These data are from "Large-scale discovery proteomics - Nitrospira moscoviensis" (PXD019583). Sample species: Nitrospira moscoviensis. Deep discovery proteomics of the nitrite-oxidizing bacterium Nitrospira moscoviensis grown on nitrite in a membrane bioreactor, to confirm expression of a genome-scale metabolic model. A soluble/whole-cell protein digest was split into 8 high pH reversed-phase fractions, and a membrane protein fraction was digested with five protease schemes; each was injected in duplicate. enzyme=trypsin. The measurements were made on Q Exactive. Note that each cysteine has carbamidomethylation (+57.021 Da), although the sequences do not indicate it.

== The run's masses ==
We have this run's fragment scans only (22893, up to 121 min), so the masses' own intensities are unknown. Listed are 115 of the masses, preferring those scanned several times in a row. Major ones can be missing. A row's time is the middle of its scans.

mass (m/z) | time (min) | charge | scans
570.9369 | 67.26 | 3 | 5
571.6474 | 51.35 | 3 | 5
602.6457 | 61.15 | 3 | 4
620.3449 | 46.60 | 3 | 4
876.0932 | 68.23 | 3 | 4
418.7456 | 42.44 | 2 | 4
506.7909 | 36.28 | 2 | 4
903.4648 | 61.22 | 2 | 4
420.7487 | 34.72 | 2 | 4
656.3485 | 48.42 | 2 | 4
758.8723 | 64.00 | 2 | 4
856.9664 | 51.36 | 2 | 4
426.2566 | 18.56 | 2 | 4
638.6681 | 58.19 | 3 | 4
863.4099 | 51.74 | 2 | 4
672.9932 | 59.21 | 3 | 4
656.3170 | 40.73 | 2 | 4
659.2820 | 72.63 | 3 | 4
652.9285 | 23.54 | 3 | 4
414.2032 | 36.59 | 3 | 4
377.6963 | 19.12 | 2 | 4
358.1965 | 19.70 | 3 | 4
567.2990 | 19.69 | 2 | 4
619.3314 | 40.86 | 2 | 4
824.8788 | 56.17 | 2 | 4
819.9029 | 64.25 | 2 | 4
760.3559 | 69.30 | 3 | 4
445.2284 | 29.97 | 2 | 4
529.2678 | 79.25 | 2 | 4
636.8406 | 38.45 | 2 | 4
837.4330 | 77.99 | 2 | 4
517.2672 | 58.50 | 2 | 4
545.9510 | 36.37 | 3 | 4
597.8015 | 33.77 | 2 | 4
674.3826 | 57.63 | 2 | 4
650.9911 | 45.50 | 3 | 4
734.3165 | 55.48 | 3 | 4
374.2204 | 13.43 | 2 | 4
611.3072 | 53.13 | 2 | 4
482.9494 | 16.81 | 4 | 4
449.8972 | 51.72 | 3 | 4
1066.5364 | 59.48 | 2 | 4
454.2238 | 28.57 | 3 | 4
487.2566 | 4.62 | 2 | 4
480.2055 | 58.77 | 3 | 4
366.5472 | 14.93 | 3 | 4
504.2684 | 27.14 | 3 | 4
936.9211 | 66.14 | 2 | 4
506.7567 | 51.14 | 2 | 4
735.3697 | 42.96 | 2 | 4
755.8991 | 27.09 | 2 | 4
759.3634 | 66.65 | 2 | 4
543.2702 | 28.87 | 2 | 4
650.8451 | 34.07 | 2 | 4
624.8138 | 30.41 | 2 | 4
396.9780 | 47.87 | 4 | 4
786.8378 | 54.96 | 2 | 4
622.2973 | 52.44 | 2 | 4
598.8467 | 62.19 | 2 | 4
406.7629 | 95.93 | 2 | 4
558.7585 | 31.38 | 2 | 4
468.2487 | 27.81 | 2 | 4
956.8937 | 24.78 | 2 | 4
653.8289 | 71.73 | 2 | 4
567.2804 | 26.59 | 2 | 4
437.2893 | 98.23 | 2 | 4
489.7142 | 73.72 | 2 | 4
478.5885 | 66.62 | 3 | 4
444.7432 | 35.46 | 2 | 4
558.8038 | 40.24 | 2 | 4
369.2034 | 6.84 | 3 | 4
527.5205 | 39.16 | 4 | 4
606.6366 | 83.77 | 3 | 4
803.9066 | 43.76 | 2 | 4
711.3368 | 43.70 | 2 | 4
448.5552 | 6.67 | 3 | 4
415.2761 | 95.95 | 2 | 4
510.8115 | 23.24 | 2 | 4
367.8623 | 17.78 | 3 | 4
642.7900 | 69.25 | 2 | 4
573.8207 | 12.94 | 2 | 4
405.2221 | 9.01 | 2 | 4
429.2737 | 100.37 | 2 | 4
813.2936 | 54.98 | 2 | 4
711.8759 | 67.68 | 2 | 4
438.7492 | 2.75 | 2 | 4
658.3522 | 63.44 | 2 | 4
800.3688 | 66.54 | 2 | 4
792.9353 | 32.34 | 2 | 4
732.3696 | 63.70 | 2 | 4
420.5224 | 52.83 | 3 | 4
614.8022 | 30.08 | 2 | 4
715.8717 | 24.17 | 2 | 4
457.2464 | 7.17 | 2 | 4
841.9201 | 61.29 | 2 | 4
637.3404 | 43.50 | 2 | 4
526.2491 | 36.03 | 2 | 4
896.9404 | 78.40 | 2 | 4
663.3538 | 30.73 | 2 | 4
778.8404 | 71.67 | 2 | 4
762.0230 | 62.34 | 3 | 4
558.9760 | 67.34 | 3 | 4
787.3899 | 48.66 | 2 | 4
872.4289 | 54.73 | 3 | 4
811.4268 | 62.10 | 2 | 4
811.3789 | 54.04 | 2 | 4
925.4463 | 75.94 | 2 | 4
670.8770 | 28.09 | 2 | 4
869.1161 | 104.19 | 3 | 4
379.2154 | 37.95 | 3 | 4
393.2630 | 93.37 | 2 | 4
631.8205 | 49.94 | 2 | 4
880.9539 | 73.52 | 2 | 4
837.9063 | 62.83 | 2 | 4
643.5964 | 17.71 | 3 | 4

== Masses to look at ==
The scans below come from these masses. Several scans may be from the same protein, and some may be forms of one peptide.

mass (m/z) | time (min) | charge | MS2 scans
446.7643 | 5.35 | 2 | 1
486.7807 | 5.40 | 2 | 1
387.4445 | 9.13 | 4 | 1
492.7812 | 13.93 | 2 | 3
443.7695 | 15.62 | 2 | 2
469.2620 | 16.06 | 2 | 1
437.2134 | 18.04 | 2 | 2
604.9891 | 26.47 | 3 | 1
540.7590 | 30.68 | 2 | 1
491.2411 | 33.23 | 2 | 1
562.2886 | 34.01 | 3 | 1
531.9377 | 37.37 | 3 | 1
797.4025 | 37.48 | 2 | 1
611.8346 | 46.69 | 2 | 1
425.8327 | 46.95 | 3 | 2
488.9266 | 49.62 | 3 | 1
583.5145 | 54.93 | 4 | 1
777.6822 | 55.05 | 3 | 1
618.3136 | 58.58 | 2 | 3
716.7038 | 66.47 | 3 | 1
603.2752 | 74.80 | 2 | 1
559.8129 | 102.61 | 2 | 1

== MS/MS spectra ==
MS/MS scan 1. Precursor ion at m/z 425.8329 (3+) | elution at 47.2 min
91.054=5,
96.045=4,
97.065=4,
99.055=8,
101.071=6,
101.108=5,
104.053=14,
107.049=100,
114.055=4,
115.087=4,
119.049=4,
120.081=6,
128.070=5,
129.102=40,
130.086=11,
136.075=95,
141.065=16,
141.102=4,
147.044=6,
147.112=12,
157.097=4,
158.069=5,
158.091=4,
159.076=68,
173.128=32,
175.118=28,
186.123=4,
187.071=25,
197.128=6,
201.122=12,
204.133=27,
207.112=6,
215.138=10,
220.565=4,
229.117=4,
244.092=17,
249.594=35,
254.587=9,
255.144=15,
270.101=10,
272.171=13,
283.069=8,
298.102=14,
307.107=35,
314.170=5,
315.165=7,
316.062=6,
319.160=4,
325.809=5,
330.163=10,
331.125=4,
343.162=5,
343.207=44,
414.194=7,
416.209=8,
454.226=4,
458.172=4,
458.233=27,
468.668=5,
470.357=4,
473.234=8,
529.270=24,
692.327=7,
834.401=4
Fragment matches: -
Candidates: not identified

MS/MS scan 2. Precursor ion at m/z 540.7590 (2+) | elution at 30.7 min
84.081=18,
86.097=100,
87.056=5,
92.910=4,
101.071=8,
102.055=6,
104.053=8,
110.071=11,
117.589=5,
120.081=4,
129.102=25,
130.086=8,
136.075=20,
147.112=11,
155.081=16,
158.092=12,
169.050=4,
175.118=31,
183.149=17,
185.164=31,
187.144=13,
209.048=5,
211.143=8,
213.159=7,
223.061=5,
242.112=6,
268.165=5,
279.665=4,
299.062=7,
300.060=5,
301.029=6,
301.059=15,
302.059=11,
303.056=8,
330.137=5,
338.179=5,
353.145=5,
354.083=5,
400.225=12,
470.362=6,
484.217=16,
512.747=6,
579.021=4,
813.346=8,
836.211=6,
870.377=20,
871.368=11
Fragment matches: L/I immonium = 86.10; y1 = 175.12; y7 = 870.38; Y immonium = 136.08; a2 = 183.15; internal-PG = 155.08; y8(2+) = 484.22; y1-17 = 158.09; M immonium = 104.05; b2 = 211.14; y6 = 813.35; Q immonium = 101.07; internal-PGS = 242.11; E immonium = 102.06; y2 = 338.18; b3 = 268.17
Candidates:
1) IPGSEMQYR: 99%
Source protein: Uncharacterized protein (NITMOv2_0737, A0A0K2G889)

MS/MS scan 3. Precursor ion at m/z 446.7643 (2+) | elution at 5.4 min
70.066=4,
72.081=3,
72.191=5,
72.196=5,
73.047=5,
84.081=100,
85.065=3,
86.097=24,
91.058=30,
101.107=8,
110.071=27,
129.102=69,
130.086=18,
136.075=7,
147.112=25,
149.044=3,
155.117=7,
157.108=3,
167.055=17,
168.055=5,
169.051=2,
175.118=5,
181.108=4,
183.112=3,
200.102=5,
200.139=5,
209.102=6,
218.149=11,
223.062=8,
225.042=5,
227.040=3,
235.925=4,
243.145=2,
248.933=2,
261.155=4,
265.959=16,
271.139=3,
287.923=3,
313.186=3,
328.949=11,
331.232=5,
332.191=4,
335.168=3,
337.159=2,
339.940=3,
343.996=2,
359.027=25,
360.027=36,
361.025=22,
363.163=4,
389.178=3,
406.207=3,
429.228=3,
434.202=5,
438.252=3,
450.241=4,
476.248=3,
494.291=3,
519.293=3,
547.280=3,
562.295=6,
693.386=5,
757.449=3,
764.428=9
Fragment matches: K-17 immonium = 84.08; y1-18 = 129.10; y1 = 147.11; L/I immonium = 86.10; y1-17 = 130.09; y2 = 218.15; y8 = 764.43; a1 = 101.11; Y immonium = 136.08; b6 = 562.30; internal-AGA = 200.10; y7 = 693.39; y3 = 331.23; b2 = 200.14; internal-GAAY = 363.16; prec-17(2+) = 438.25; b2-17 = 183.11; y4 = 494.29; internal-AGAA = 271.14
Candidates:
1) KAGAAYLAK: 99%
Source protein: Peptidyl-prolyl cis-trans isomerase (fkpA, A0A0K2GB55)

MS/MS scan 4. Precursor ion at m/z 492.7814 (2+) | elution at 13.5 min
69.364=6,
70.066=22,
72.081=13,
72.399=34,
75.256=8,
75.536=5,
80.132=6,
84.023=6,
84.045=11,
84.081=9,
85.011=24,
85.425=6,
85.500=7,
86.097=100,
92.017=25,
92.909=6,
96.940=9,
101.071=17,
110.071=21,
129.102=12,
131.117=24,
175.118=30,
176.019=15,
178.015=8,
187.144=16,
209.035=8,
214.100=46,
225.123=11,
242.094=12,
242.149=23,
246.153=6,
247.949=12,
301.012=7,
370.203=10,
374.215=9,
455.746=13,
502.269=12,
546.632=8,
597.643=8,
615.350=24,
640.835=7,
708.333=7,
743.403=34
Fragment matches: L/I immonium = 86.10; y6 = 743.40; y1 = 175.12; y5 = 615.35; b2 = 242.15; Q immonium = 101.07; y4 = 502.27; Q-17 immonium = 84.05; b2-17 = 225.12; b3 = 370.20; y3 = 374.22; y2 = 246.15
Candidates:
1) IQQLQQAR: 99%
Source protein: Peptidyl-prolyl cis-trans isomerase (fkpA, A0A0K2GB55)

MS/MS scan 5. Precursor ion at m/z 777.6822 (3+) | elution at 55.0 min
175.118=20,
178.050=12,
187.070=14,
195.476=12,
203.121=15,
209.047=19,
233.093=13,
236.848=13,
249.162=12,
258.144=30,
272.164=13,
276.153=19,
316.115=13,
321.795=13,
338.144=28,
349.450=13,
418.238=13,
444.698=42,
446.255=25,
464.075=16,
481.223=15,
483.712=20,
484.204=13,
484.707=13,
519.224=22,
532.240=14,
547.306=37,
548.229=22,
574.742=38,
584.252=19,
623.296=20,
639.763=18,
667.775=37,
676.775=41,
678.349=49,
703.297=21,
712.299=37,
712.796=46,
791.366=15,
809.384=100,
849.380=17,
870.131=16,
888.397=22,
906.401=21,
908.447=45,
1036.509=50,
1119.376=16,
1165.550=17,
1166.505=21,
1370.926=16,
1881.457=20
Fragment matches: y7 = 809.38; y10 = 1036.51; y6 = 678.35; b13(2+) 13C = 712.80; y8 = 908.45; b8-18(2+) = 444.70; b12(2+) = 676.78; b10-18(2+) = 574.74; b13(2+) = 712.30; y5 = 547.31; b12-18(2+) = 667.78; y2-18 = 258.14; b3 = 338.14; y4 = 446.26; b8-18 = 888.40; b9(2+) = 519.22; b8 = 906.40; b13-18(2+) = 703.30; y2 = 276.15; b7 = 849.38; y11 = 1165.55; y7-18 = 791.37; internal-EG = 187.07; internal-EEG = 316.12; internal-MT = 233.09
Candidates:
1) EAHERPEGMEEGAVMMTGLEK: 99%
Source protein: UDP-N-acetylglucosamine 2-epimerase (NITMOv2_3487, A0A0K2GG94)

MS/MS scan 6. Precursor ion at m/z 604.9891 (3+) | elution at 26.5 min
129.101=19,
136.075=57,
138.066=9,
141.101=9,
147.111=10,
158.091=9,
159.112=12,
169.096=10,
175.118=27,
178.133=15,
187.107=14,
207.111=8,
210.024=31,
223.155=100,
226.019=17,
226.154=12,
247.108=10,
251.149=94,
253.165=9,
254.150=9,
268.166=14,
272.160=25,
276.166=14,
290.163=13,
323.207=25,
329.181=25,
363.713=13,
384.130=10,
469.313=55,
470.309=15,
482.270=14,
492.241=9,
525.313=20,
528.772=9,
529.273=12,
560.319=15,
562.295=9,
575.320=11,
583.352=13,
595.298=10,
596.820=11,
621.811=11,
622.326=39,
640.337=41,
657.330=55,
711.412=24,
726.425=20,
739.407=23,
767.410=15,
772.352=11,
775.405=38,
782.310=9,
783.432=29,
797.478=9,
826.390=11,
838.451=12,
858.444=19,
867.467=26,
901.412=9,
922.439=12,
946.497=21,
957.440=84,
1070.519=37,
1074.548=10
Fragment matches: Y immonium = 136.08; y4 = 469.31; b6 = 640.34; b6-18 = 622.33; y7 = 783.43; b3-18(2+) = 175.12; b8 = 867.47; internal-PPK = 323.21; internal-TVQ = 329.18; a7 = 711.41; b7 = 739.41; y8 = 946.50; y1-18 = 129.10; b4 = 482.27; y5 = 583.35; y9-17(2+) = 529.27; y1 = 147.11; y9 = 1074.55; b2-17 = 253.17; y9-18(2+) = 528.77; internal-TVQY = 492.24
Candidates:
1) IRPDGTVQYAENPPKK: 99%
Source protein: Alpha-1,4-glucan:maltose-1-phosphate maltosyltransferase (glgE, A0A0K2GI06)

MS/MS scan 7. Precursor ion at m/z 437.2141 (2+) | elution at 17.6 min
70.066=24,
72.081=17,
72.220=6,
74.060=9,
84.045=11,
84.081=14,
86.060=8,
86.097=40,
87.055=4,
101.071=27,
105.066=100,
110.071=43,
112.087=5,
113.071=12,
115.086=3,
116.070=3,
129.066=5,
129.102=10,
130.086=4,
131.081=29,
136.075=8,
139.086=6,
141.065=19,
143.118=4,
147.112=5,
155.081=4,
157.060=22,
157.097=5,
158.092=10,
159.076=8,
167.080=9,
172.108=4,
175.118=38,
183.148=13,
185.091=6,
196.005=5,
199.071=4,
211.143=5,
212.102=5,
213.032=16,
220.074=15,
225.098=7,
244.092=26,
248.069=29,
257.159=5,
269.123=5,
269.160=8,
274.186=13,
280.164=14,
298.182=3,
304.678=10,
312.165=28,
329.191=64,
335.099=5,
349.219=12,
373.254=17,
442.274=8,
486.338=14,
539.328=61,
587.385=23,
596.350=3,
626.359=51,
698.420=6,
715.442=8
Fragment matches: y3 = 329.19; y5 = 539.33; y6 = 626.36; L/I immonium = 86.10; y1 = 175.12; b2 = 248.07; y3-17 = 312.17; P immonium = 70.07; a2 = 220.07; y1-17 = 158.09; y6-18(2+) = 304.68; y4 = 442.27; b3 = 335.10; R-17 immonium = 112.09
Candidates:
1) SCSPIPGR: 99%
Source protein: Alpha-1,4-glucan:maltose-1-phosphate maltosyltransferase (glgE, A0A0K2GI06)
Looks chimeric with: GTQTLVVR (2+), giving b2 = 159.08; y2 = 274.19; y3 = 373.25; y4 = 486.34; y5 = 587.39; y6 = 715.44

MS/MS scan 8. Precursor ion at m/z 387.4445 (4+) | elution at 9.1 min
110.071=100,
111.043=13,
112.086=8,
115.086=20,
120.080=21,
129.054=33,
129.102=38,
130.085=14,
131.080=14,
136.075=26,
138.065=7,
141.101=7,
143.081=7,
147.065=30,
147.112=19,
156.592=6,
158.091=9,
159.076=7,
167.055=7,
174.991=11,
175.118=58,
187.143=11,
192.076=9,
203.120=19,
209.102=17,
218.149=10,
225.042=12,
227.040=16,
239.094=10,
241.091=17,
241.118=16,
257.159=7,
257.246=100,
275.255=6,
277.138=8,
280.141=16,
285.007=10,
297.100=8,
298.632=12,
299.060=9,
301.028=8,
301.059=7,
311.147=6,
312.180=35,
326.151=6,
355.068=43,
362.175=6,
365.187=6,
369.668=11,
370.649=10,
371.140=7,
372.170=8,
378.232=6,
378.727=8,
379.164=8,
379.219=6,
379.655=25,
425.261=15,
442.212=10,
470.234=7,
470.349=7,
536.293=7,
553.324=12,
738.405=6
Fragment matches: H immonium = 110.07; y1 = 175.12; y2 = 312.18; Y immonium = 136.08; a2 = 115.09; b3 = 280.14; y3 = 425.26; y4 = 553.32; b7(2+) = 369.67; y1-17 = 158.09; R-17 immonium = 112.09; b2 = 143.08; y4-17 = 536.29; y2(2+) = 156.59; y6 = 738.41; b6(2+) = 326.15
Candidates:
1) AAHAYHSAGQQLHR: 99%
Source protein: Potassium channel domain-containing protein (NITMOv2_1356, A0A0K2GA84)

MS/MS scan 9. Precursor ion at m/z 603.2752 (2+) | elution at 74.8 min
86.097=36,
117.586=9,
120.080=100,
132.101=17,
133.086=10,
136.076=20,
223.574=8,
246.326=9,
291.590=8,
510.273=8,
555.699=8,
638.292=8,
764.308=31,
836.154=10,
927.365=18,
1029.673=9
Fragment matches: F immonium = 120.08; L/I immonium = 86.10; b6 = 764.31; Y immonium = 136.08; y1 = 132.10
Candidates:
1) TERDFDYFL: 90%
Source protein: Alpha-1,4-glucan:maltose-1-phosphate maltosyltransferase (glgE, A0A0K2GI06)

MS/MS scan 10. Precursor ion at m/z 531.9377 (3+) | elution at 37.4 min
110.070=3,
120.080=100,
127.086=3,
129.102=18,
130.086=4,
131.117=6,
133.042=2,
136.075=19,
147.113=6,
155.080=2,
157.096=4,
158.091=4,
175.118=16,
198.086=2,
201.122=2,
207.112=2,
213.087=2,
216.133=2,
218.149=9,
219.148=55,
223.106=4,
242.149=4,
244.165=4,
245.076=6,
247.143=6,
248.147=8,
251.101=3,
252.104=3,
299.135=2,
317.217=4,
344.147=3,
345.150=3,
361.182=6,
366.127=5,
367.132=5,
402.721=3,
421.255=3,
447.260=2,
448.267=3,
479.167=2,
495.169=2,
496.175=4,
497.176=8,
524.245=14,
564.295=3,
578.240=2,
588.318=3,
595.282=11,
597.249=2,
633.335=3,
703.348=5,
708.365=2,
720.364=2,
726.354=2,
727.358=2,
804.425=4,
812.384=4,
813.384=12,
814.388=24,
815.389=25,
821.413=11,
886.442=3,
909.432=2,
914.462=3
Fragment matches: Y immonium = 136.08; y1 = 175.12; y4 = 524.25; y5 = 595.28; y3 = 361.18; y1-17 = 158.09; b5 = 588.32; b8 = 886.44; y8 = 909.43; b2 = 216.13; y6 = 708.37; C(cam) immonium = 133.04
Candidates:
1) SKLVCPSNLAYGER: 99%
Source protein: Peptidyl-prolyl cis-trans isomerase (fkpA, A0A0K2GB55)
Looks chimeric with: LQTSPDFVR (2+), giving b2 = 242.15; y3 = 421.26; y5 = 633.34; y6 = 720.36; y7 = 821.41

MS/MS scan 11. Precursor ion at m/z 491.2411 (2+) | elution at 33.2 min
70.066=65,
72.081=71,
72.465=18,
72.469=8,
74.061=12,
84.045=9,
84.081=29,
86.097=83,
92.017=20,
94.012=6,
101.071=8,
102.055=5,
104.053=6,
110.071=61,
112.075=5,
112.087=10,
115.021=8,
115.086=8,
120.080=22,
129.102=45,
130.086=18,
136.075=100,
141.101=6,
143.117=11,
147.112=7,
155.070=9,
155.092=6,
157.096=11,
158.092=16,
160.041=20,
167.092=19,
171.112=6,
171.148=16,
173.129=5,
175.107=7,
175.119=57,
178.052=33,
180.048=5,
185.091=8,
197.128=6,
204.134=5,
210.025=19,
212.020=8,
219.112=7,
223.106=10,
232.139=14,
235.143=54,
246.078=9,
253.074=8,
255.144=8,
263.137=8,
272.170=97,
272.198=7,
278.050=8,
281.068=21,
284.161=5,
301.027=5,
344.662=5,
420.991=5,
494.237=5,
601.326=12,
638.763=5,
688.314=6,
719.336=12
Fragment matches: Y immonium = 136.08; y2 = 272.17; V immonium = 72.08; P immonium = 70.07; y1 = 175.12; a2 = 235.14; F immonium = 120.08; y1-17 = 158.09; y6 = 719.34; R-17 immonium = 112.09; b2 = 263.14; y2-17 = 255.14; internal-FA = 219.11
Candidates:
1) YVFANDPR: 80%
2) something unlisted: 20%
Source protein: Uncharacterized protein (NITMOv2_4191, A0A0K2GI13), if the peptide is right

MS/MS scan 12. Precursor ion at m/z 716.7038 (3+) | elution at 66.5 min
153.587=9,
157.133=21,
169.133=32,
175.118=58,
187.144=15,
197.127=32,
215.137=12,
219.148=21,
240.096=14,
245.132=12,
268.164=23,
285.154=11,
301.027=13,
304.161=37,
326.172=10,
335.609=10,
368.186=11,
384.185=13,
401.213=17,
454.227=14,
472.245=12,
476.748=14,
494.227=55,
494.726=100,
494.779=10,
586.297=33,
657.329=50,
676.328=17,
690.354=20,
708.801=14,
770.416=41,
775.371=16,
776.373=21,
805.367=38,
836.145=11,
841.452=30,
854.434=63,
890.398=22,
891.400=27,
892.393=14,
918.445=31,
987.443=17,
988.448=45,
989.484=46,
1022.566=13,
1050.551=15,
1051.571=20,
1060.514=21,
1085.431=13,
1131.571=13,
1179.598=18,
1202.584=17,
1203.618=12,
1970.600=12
Fragment matches: b8 = 854.43; y1 = 175.12; y6 = 657.33; y7 = 770.42; y2 = 304.16; y5 = 586.30; y8 = 841.45; b11 = 1179.60; y3 = 401.21; b10 = 1050.55; y9-17(2+) = 476.75; internal-PVEQ = 454.23; y3-17 = 384.19; a10 = 1022.57; y4 = 472.25; internal-PVE = 326.17
Candidates:
1) DDVARPSLPVEQALANAPER: 99%
Source protein: Aspartyl/glutamyl-tRNA(Asn/Gln) amidotransferase subunit C (gatC, A0A0K2GFV1)

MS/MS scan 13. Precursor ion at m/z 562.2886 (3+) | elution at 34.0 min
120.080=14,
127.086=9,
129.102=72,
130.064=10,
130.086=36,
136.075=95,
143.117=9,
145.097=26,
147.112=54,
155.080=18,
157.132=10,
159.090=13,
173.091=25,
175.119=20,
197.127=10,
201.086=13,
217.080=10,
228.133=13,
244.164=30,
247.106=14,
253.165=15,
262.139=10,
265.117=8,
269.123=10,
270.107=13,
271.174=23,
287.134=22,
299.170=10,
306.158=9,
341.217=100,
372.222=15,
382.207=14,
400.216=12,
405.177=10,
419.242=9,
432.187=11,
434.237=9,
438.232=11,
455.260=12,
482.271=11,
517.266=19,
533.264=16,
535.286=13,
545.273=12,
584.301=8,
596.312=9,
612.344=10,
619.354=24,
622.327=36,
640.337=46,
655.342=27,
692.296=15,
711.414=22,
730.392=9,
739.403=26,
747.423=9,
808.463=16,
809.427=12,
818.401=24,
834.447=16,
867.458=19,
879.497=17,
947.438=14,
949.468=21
Compared with scan 6, this peptide measures about 128.10 Da lighter. The peaks in common include scan 6's b4, b6, b7, b8 and y1. Shifted by that mass: scan 6's y4 to 341.22 (y3 here), y5 to 455.26 (y4 here), y7 to 655.34 (y6 here), y8 to 818.40 (y7 here).
Fragment matches: y3 = 341.22; Y immonium = 136.08; y1-18 = 129.10; y1 = 147.11; b6 = 640.34; y1-17 = 130.09; b6-18 = 622.33; y2 = 244.16; y6 = 655.34; b7 = 739.40; internal-AE-28 = 173.09; y7 = 818.40; a7 = 711.41; b3-18(2+) = 175.12; b8 = 867.46; b2-17 = 253.17; internal-AE = 201.09; internal-PDG = 270.11; y4(2+) = 228.13; y4 = 455.26; y4-17 = 438.23; b4 = 482.27; a6 = 612.34; b2-17(2+) = 127.09; b8(2+) = 434.24; y5 = 584.30
Candidates:
1) IRPDGTVQYAENPPK: 99%
Source protein: Alpha-1,4-glucan:maltose-1-phosphate maltosyltransferase (glgE, A0A0K2GI06)

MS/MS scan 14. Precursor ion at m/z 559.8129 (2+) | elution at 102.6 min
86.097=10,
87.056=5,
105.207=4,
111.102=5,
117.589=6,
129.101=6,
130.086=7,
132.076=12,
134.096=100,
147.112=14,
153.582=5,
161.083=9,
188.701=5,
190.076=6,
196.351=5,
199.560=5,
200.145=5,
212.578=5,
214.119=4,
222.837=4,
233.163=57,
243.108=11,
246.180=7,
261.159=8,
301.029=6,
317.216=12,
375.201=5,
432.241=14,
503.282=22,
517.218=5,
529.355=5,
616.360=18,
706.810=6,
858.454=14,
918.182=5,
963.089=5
Fragment matches: -
Candidates: unknown

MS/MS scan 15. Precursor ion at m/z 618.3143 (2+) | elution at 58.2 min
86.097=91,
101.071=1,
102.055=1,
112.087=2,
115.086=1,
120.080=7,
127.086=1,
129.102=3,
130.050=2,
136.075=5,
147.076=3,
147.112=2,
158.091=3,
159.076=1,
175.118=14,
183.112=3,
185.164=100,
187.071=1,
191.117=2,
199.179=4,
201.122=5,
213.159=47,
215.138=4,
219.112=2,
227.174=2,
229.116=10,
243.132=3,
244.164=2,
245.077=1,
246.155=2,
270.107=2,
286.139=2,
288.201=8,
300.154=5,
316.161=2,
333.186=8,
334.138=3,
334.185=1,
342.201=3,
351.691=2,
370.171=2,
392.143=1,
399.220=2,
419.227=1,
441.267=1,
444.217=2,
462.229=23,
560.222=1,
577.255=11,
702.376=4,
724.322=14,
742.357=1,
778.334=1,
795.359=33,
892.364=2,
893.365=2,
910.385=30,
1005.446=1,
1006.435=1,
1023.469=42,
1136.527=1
Fragment matches: a2 = 185.16; L/I immonium = 86.10; b2 = 213.16; y9 = 1023.47; y7 = 795.36; y8 = 910.39; y4 = 462.23; y6 = 724.32; y1 = 175.12; y5 = 577.26; internal-LD = 229.12; y3 = 333.19; F immonium = 120.08; internal-LDA = 300.15; internal-LD-28 = 201.12; internal-IL-28 = 199.18; internal-ILD = 342.20; internal-DAF = 334.14; y1-17 = 158.09; y2 = 246.16; y3-17 = 316.16; internal-IL = 227.17; y8-17 = 893.37; internal-AF-28 = 191.12; internal-AF = 219.11; R-17 immonium = 112.09; y4-18 = 444.22; y5-17 = 560.22; E immonium = 102.06; y9-17 = 1006.44; internal-DA = 187.07; internal-SA = 159.08; internal-DE = 245.08; y7-17 = 778.33; b4 = 441.27; internal-FDE = 392.14
Candidates:
1) VILDAFDESAR: 99%
Source protein: Phosphoheptose isomerase (gmhA, A0A0K2GJ66)

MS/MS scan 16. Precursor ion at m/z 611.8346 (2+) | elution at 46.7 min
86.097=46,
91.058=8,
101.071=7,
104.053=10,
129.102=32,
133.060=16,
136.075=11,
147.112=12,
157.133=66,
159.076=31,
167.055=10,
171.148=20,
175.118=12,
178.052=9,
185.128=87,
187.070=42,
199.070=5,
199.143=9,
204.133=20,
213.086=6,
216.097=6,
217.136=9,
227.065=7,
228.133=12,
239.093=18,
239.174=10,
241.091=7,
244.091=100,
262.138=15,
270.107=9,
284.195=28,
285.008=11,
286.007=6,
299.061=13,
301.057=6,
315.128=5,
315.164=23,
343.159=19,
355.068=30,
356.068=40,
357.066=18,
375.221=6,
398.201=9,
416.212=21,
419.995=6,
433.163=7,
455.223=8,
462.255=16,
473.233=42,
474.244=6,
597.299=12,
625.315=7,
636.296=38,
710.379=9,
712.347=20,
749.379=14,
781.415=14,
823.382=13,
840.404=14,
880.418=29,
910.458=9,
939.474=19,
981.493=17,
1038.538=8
Fragment matches: b2 = 185.13; a2 = 157.13; L/I immonium = 86.10; y1-18 = 129.10; b3 = 284.20; internal-VQS = 315.16; y6 = 712.35; y8 = 939.47; y4 = 462.26; y2 = 262.14; y7 = 840.40; y7-17 = 823.38; y1 = 147.11; Y immonium = 136.08; y9 = 1038.54; Q immonium = 101.07; y5 = 625.32; y3 = 375.22
Candidates:
1) ALVVQSYSIDK: 99%
Source protein: Putative Phosphatidylinositol alpha-mannosyltransferase (NITMOv2_3525, A0A0K2GH39)
Looks chimeric with: DAGVMIYGPDGK (2+), giving b2 = 187.07; y2 = 204.13; b3 = 244.09; b4 = 343.16; y4 = 416.21; y5 = 473.23; y6 = 636.30; y7 = 749.38; y8 = 880.42

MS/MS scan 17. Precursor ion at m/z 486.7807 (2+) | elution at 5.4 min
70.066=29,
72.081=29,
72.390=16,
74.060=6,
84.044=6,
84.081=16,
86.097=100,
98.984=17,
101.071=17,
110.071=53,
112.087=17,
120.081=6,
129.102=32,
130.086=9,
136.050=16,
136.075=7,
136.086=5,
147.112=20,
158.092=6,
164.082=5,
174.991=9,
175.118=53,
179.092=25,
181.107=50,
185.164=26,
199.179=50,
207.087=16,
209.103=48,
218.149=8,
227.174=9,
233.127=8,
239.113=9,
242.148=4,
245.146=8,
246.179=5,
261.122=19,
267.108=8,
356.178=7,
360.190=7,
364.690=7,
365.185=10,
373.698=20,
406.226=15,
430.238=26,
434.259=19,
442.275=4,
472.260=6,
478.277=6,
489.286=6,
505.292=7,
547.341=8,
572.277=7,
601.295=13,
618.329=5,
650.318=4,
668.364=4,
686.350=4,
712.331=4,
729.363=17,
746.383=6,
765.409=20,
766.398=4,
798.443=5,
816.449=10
Fragment matches: L/I immonium = 86.10; y1 = 175.12; a2 = 199.18; y7(2+) = 430.24; y6(2+) = 373.70; Q immonium = 101.07; y6-17 = 729.36; R-17 immonium = 112.09; y5-17 = 601.30; y6-17(2+) = 365.19; b2 = 227.17; y4(2+) = 245.15; y6-18(2+) = 364.69; T immonium = 74.06; y1-17 = 158.09; y4 = 489.29; y4-17 = 472.26; y6 = 746.38; E-18 immonium = 84.04; b7 = 798.44; y5 = 618.33
Candidates:
1) LIQETGRR: 99%
Source protein: Alpha-1,4-glucan:maltose-1-phosphate maltosyltransferase (glgE, A0A0K2GI06)

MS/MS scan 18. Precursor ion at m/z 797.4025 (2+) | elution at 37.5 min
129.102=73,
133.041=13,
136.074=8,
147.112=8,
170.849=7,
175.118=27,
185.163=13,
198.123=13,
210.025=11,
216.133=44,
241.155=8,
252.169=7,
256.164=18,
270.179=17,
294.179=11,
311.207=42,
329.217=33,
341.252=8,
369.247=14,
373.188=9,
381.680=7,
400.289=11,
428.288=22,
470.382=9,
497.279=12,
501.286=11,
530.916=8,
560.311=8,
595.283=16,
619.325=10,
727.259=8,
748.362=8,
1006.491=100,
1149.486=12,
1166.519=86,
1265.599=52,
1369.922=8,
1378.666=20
Same neutral mass as scan 10, at another charge and at about the same time. Recurring here: scan 10's b2, y1 and y5.
Fragment matches: y9 = 1006.49; y10 = 1166.52; y11 = 1265.60; b2 = 216.13; b3-18 = 311.21; b3 = 329.22; y1 = 175.12; b4 = 428.29; y12 = 1378.67; y5 = 595.28; C(cam) immonium = 133.04; b2-18 = 198.12; y10-17 = 1149.49; a4 = 400.29; internal-KLVC = 501.29; internal-LVC = 373.19; Y immonium = 136.07; internal-KLV = 341.25
Candidates:
1) SKLVCPSNLAYGER: 90%
Source protein: Peptidyl-prolyl cis-trans isomerase (fkpA, A0A0K2GB55)

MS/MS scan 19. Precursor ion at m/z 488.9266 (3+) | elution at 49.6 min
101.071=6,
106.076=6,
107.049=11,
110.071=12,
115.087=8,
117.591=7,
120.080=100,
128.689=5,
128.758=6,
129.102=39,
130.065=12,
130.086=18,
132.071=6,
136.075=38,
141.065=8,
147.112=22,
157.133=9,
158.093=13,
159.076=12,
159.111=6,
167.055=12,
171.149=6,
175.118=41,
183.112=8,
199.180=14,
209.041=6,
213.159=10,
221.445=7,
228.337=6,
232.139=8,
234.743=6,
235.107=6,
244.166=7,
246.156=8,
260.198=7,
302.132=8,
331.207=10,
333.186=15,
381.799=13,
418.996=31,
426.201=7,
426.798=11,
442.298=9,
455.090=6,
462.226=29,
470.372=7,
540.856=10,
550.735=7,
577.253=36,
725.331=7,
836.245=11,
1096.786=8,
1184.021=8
Compared with scan 15, the neutral mass is about 229.14 Da heavier. Recurring here: that scan's y1, y2, y3, y4 and y5. Shifted by that mass: scan 15's b2 to 442.30 (b4 here).
Fragment matches: F immonium = 120.08; y1 = 175.12; y5 = 577.25; y4 = 462.23; y3 = 333.19; y1-17 = 158.09; b4 = 442.30; y2 = 246.16
Candidates:
1) TKVILDAFDESAR: 98%
Source protein: Phosphoheptose isomerase (gmhA, A0A0K2GJ66)

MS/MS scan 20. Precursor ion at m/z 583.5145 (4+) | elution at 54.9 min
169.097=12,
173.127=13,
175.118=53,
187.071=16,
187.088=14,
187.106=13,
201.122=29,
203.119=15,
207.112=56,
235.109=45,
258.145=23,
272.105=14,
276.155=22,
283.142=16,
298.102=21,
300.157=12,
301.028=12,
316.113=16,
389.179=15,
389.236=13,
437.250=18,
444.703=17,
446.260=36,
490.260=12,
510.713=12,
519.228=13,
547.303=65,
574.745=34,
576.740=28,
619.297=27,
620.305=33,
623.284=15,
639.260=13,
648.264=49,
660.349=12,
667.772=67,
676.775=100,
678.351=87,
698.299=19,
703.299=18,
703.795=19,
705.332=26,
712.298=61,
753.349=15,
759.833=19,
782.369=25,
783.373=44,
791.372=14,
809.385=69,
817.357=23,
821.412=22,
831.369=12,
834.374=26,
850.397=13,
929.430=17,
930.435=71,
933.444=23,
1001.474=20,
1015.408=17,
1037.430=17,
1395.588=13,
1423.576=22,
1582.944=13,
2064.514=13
Same neutral mass as scan 5, at another charge and at about the same time. The peaks in common include that scan's b9(2+), b12(2+), b13(2+), y2, y4, y5, y6 and y7.
Fragment matches: b12(2+) = 676.78; y6 = 678.35; y7 = 809.39; b12-18(2+) = 667.77; y5 = 547.30; b13(2+) = 712.30; b11(2+) = 648.26; y4 = 446.26; b10-18(2+) = 574.75; y2-18 = 258.15; b13 = 1423.58; y2 = 276.16; internal-EEG-18 = 298.10; b13-17(2+) = 703.80; b13-18(2+) = 703.30; b9 = 1037.43; b8-18(2+) = 444.70; internal-EEG = 316.11; internal-EG = 187.07; b5 = 623.28; y7-18 = 791.37; a13 = 1395.59; y3 = 389.24; b9(2+) = 519.23; b11-18(2+) = 639.26; y6-18 = 660.35; b7-18 = 831.37; y9(2+) = 490.26; b9-17(2+) = 510.71
Candidates:
1) EAHERPEGMEEGAVMMTGLEK: 99%
Source protein: UDP-N-acetylglucosamine 2-epimerase (NITMOv2_3487, A0A0K2GG94)

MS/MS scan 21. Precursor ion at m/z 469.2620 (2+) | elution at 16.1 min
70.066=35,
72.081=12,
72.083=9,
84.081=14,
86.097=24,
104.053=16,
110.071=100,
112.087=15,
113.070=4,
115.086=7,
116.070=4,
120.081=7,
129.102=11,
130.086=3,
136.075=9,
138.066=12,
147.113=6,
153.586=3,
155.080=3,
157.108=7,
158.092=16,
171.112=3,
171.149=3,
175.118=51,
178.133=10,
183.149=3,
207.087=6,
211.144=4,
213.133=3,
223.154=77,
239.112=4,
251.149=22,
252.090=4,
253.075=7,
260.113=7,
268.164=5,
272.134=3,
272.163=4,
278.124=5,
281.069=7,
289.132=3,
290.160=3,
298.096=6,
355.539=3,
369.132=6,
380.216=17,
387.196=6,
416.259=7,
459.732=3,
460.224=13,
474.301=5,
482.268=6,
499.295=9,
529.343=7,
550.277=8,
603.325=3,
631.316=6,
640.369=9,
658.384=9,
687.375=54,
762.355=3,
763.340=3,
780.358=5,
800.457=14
Fragment matches: H immonium = 110.07; a2 = 223.15; y6 = 687.38; y1 = 175.12; P immonium = 70.07; L/I immonium = 86.10; b2 = 251.15; y1-17 = 158.09; R-17 immonium = 112.09; y7 = 800.46; y4 = 499.30; y1-18 = 157.11; y4-17 = 482.27; internal-PL = 211.14; y2-17 = 272.13; internal-PL-28 = 183.15
Candidates:
1) HISTPLNR: 98%
Source protein: Putative Phosphatidylinositol alpha-mannosyltransferase (NITMOv2_3525, A0A0K2GH39)
Looks chimeric with: RTEPFMR (2+), giving b3 = 387.20; y4 = 550.28; b5 = 631.32; b6 = 762.36

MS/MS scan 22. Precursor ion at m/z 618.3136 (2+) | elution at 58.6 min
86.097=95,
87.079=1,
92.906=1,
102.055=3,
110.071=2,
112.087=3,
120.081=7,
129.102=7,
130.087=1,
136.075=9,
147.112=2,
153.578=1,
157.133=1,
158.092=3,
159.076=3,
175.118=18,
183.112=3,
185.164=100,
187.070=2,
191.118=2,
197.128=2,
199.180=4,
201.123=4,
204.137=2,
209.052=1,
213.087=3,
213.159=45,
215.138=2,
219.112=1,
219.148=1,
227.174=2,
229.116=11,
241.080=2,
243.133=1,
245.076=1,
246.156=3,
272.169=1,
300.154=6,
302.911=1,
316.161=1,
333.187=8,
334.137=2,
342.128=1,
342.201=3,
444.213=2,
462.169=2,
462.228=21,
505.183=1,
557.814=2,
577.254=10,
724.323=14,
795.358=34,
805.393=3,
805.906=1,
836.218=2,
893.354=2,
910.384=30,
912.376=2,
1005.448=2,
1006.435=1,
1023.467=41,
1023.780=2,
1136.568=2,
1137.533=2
Same precursor as scan 15 and at about the same time. Shared peaks include that scan's y2, y3, y4, y5, y6, y7, y8 and y9.
Fragment matches: a2 = 185.16; L/I immonium = 86.10; b2 = 213.16; y9 = 1023.47; y7 = 795.36; y8 = 910.38; y4 = 462.23; y1 = 175.12; y6 = 724.32; internal-LD = 229.12; y5 = 577.25; y3 = 333.19; F immonium = 120.08; internal-LDA = 300.15; internal-IL-28 = 199.18; internal-LD-28 = 201.12; E immonium = 102.06; y2 = 246.16; internal-ILD = 342.20; R-17 immonium = 112.09; y1-17 = 158.09; internal-SA = 159.08; internal-DAF = 334.14; y4-18 = 444.21; y8-17 = 893.35; y9-18 = 1005.45; internal-DA = 187.07; internal-IL = 227.17; internal-AF-28 = 191.12; y9-17 = 1006.44; internal-DE = 245.08; internal-AF = 219.11; y3-17 = 316.16
Candidates:
1) VILDAFDESAR: 99%
Source protein: Phosphoheptose isomerase (gmhA, A0A0K2GJ66)

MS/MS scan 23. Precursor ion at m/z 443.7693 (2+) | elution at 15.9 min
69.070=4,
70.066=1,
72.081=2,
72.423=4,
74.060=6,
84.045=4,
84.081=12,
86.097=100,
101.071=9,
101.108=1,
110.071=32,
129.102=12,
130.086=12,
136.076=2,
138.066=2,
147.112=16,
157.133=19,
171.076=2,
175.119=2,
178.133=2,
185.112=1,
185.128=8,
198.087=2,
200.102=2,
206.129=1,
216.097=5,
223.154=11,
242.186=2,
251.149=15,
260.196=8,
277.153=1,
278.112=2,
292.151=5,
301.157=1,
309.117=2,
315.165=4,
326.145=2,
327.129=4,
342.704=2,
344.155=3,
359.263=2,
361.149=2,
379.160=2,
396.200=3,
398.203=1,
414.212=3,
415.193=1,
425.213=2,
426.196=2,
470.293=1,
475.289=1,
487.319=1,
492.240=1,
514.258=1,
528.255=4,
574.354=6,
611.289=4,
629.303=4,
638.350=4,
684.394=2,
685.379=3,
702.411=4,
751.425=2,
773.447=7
Fragment matches: L/I immonium = 86.10; a2 = 157.13; y1 = 147.11; y1-18 = 129.10; y1-17 = 130.09; K-17 immonium = 84.08; Q immonium = 101.07; b2 = 185.13; y2 = 260.20; y7 = 773.45; y5 = 574.35; internal-QS = 216.10; y6 = 702.41; internal-SQV = 315.17; Q-17 immonium = 84.05; internal-QSQ = 344.16; y6-17 = 685.38; internal-AQ = 200.10; y6-18(2+) = 342.70; y3 = 359.26; V immonium = 72.08; y6-18 = 684.39; internal-QS-18 = 198.09; y2-18 = 242.19; internal-QSQ-18 = 326.15; y4 = 487.32; K immonium = 101.11; y4-17 = 470.29; internal-AQSQ = 415.19
Candidates:
1) IAQSQVLK: 99%
Source protein: UDP-N-acetylglucosamine 2-epimerase (NITMOv2_3487, A0A0K2GG94)
Looks chimeric with: HLYNTLK (2+), giving b2 = 251.15; b3 = 414.21; y4 = 475.29; b4 = 528.26; b5 = 629.30; y5 = 638.35

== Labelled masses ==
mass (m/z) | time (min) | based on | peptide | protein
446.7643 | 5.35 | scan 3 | KAGAAYLAK | fkpA
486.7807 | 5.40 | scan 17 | LIQETGRR | glgE
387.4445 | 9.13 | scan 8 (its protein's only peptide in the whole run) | AAHAYHSAGQQLHR | Potassium channel domain-containing protein (A0A0K2GA84) (rests on one peptide)
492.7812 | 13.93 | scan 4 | IQQLQQAR | fkpA
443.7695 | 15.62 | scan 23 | IAQSQVLK | UDP-N-acetylglucosamine 2-epimerase (A0A0K2GG94)
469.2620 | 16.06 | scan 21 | HISTPLNR | Putative Phosphatidylinositol alpha-mannosyltransferase (A0A0K2GH39)
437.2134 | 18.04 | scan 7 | SCSPIPGR | glgE
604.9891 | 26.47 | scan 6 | IRPDGTVQYAENPPKK | glgE
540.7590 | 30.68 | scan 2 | IPGSEMQYR | Uncharacterized protein (A0A0K2G889)
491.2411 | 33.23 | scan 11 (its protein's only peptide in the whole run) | YVFANDPR (uncertain) | Uncharacterized protein (A0A0K2GI13), if the peptide is right (rests on one peptide)
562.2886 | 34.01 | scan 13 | IRPDGTVQYAENPPK | glgE
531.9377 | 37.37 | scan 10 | SKLVCPSNLAYGER | fkpA
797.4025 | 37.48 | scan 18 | SKLVCPSNLAYGER | fkpA
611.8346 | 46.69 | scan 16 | ALVVQSYSIDK | Putative Phosphatidylinositol alpha-mannosyltransferase (A0A0K2GH39)
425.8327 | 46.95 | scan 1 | unassigned | -
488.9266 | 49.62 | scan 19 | TKVILDAFDESAR | gmhA
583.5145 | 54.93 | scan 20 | EAHERPEGMEEGAVMMTGLEK | UDP-N-acetylglucosamine 2-epimerase (A0A0K2GG94)
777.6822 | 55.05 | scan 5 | EAHERPEGMEEGAVMMTGLEK | UDP-N-acetylglucosamine 2-epimerase (A0A0K2GG94)
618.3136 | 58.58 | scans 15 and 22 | VILDAFDESAR | gmhA
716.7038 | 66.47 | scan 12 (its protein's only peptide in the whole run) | DDVARPSLPVEQALANAPER | gatC (rests on one peptide)
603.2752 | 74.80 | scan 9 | TERDFDYFL | glgE
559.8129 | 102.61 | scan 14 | unassigned | -

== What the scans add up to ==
- Scans 3, 4, 10 and 18: 3 peptides of Peptidyl-prolyl cis-trans isomerase (fkpA, A0A0K2GB55). These scans cover residues 82-89, 99-107 and 188-201 of its 226 residues.
- Scans 5, 20 and 23: 2 peptides of UDP-N-acetylglucosamine 2-epimerase (NITMOv2_3487, A0A0K2GG94). These scans cover residues 184-191 and 302-322 of its 376 residues.
- Scans 6, 7, 9, 13 and 17: 5 peptides of Alpha-1,4-glucan:maltose-1-phosphate maltosyltransferase (glgE, A0A0K2GI06). These scans cover residues 125-132, 208-215, 328-343 and 656-664 of its 664 residues.
- Scans 15, 19 and 22: 2 peptides of Phosphoheptose isomerase (gmhA, A0A0K2GJ66). These scans cover residues 2-14 of its 192 residues.
- Scans 16 and 21: 2 peptides of Putative Phosphatidylinositol alpha-mannosyltransferase (NITMOv2_3525, A0A0K2GH39). These scans cover residues 112-119 and 342-352 of its 371 residues.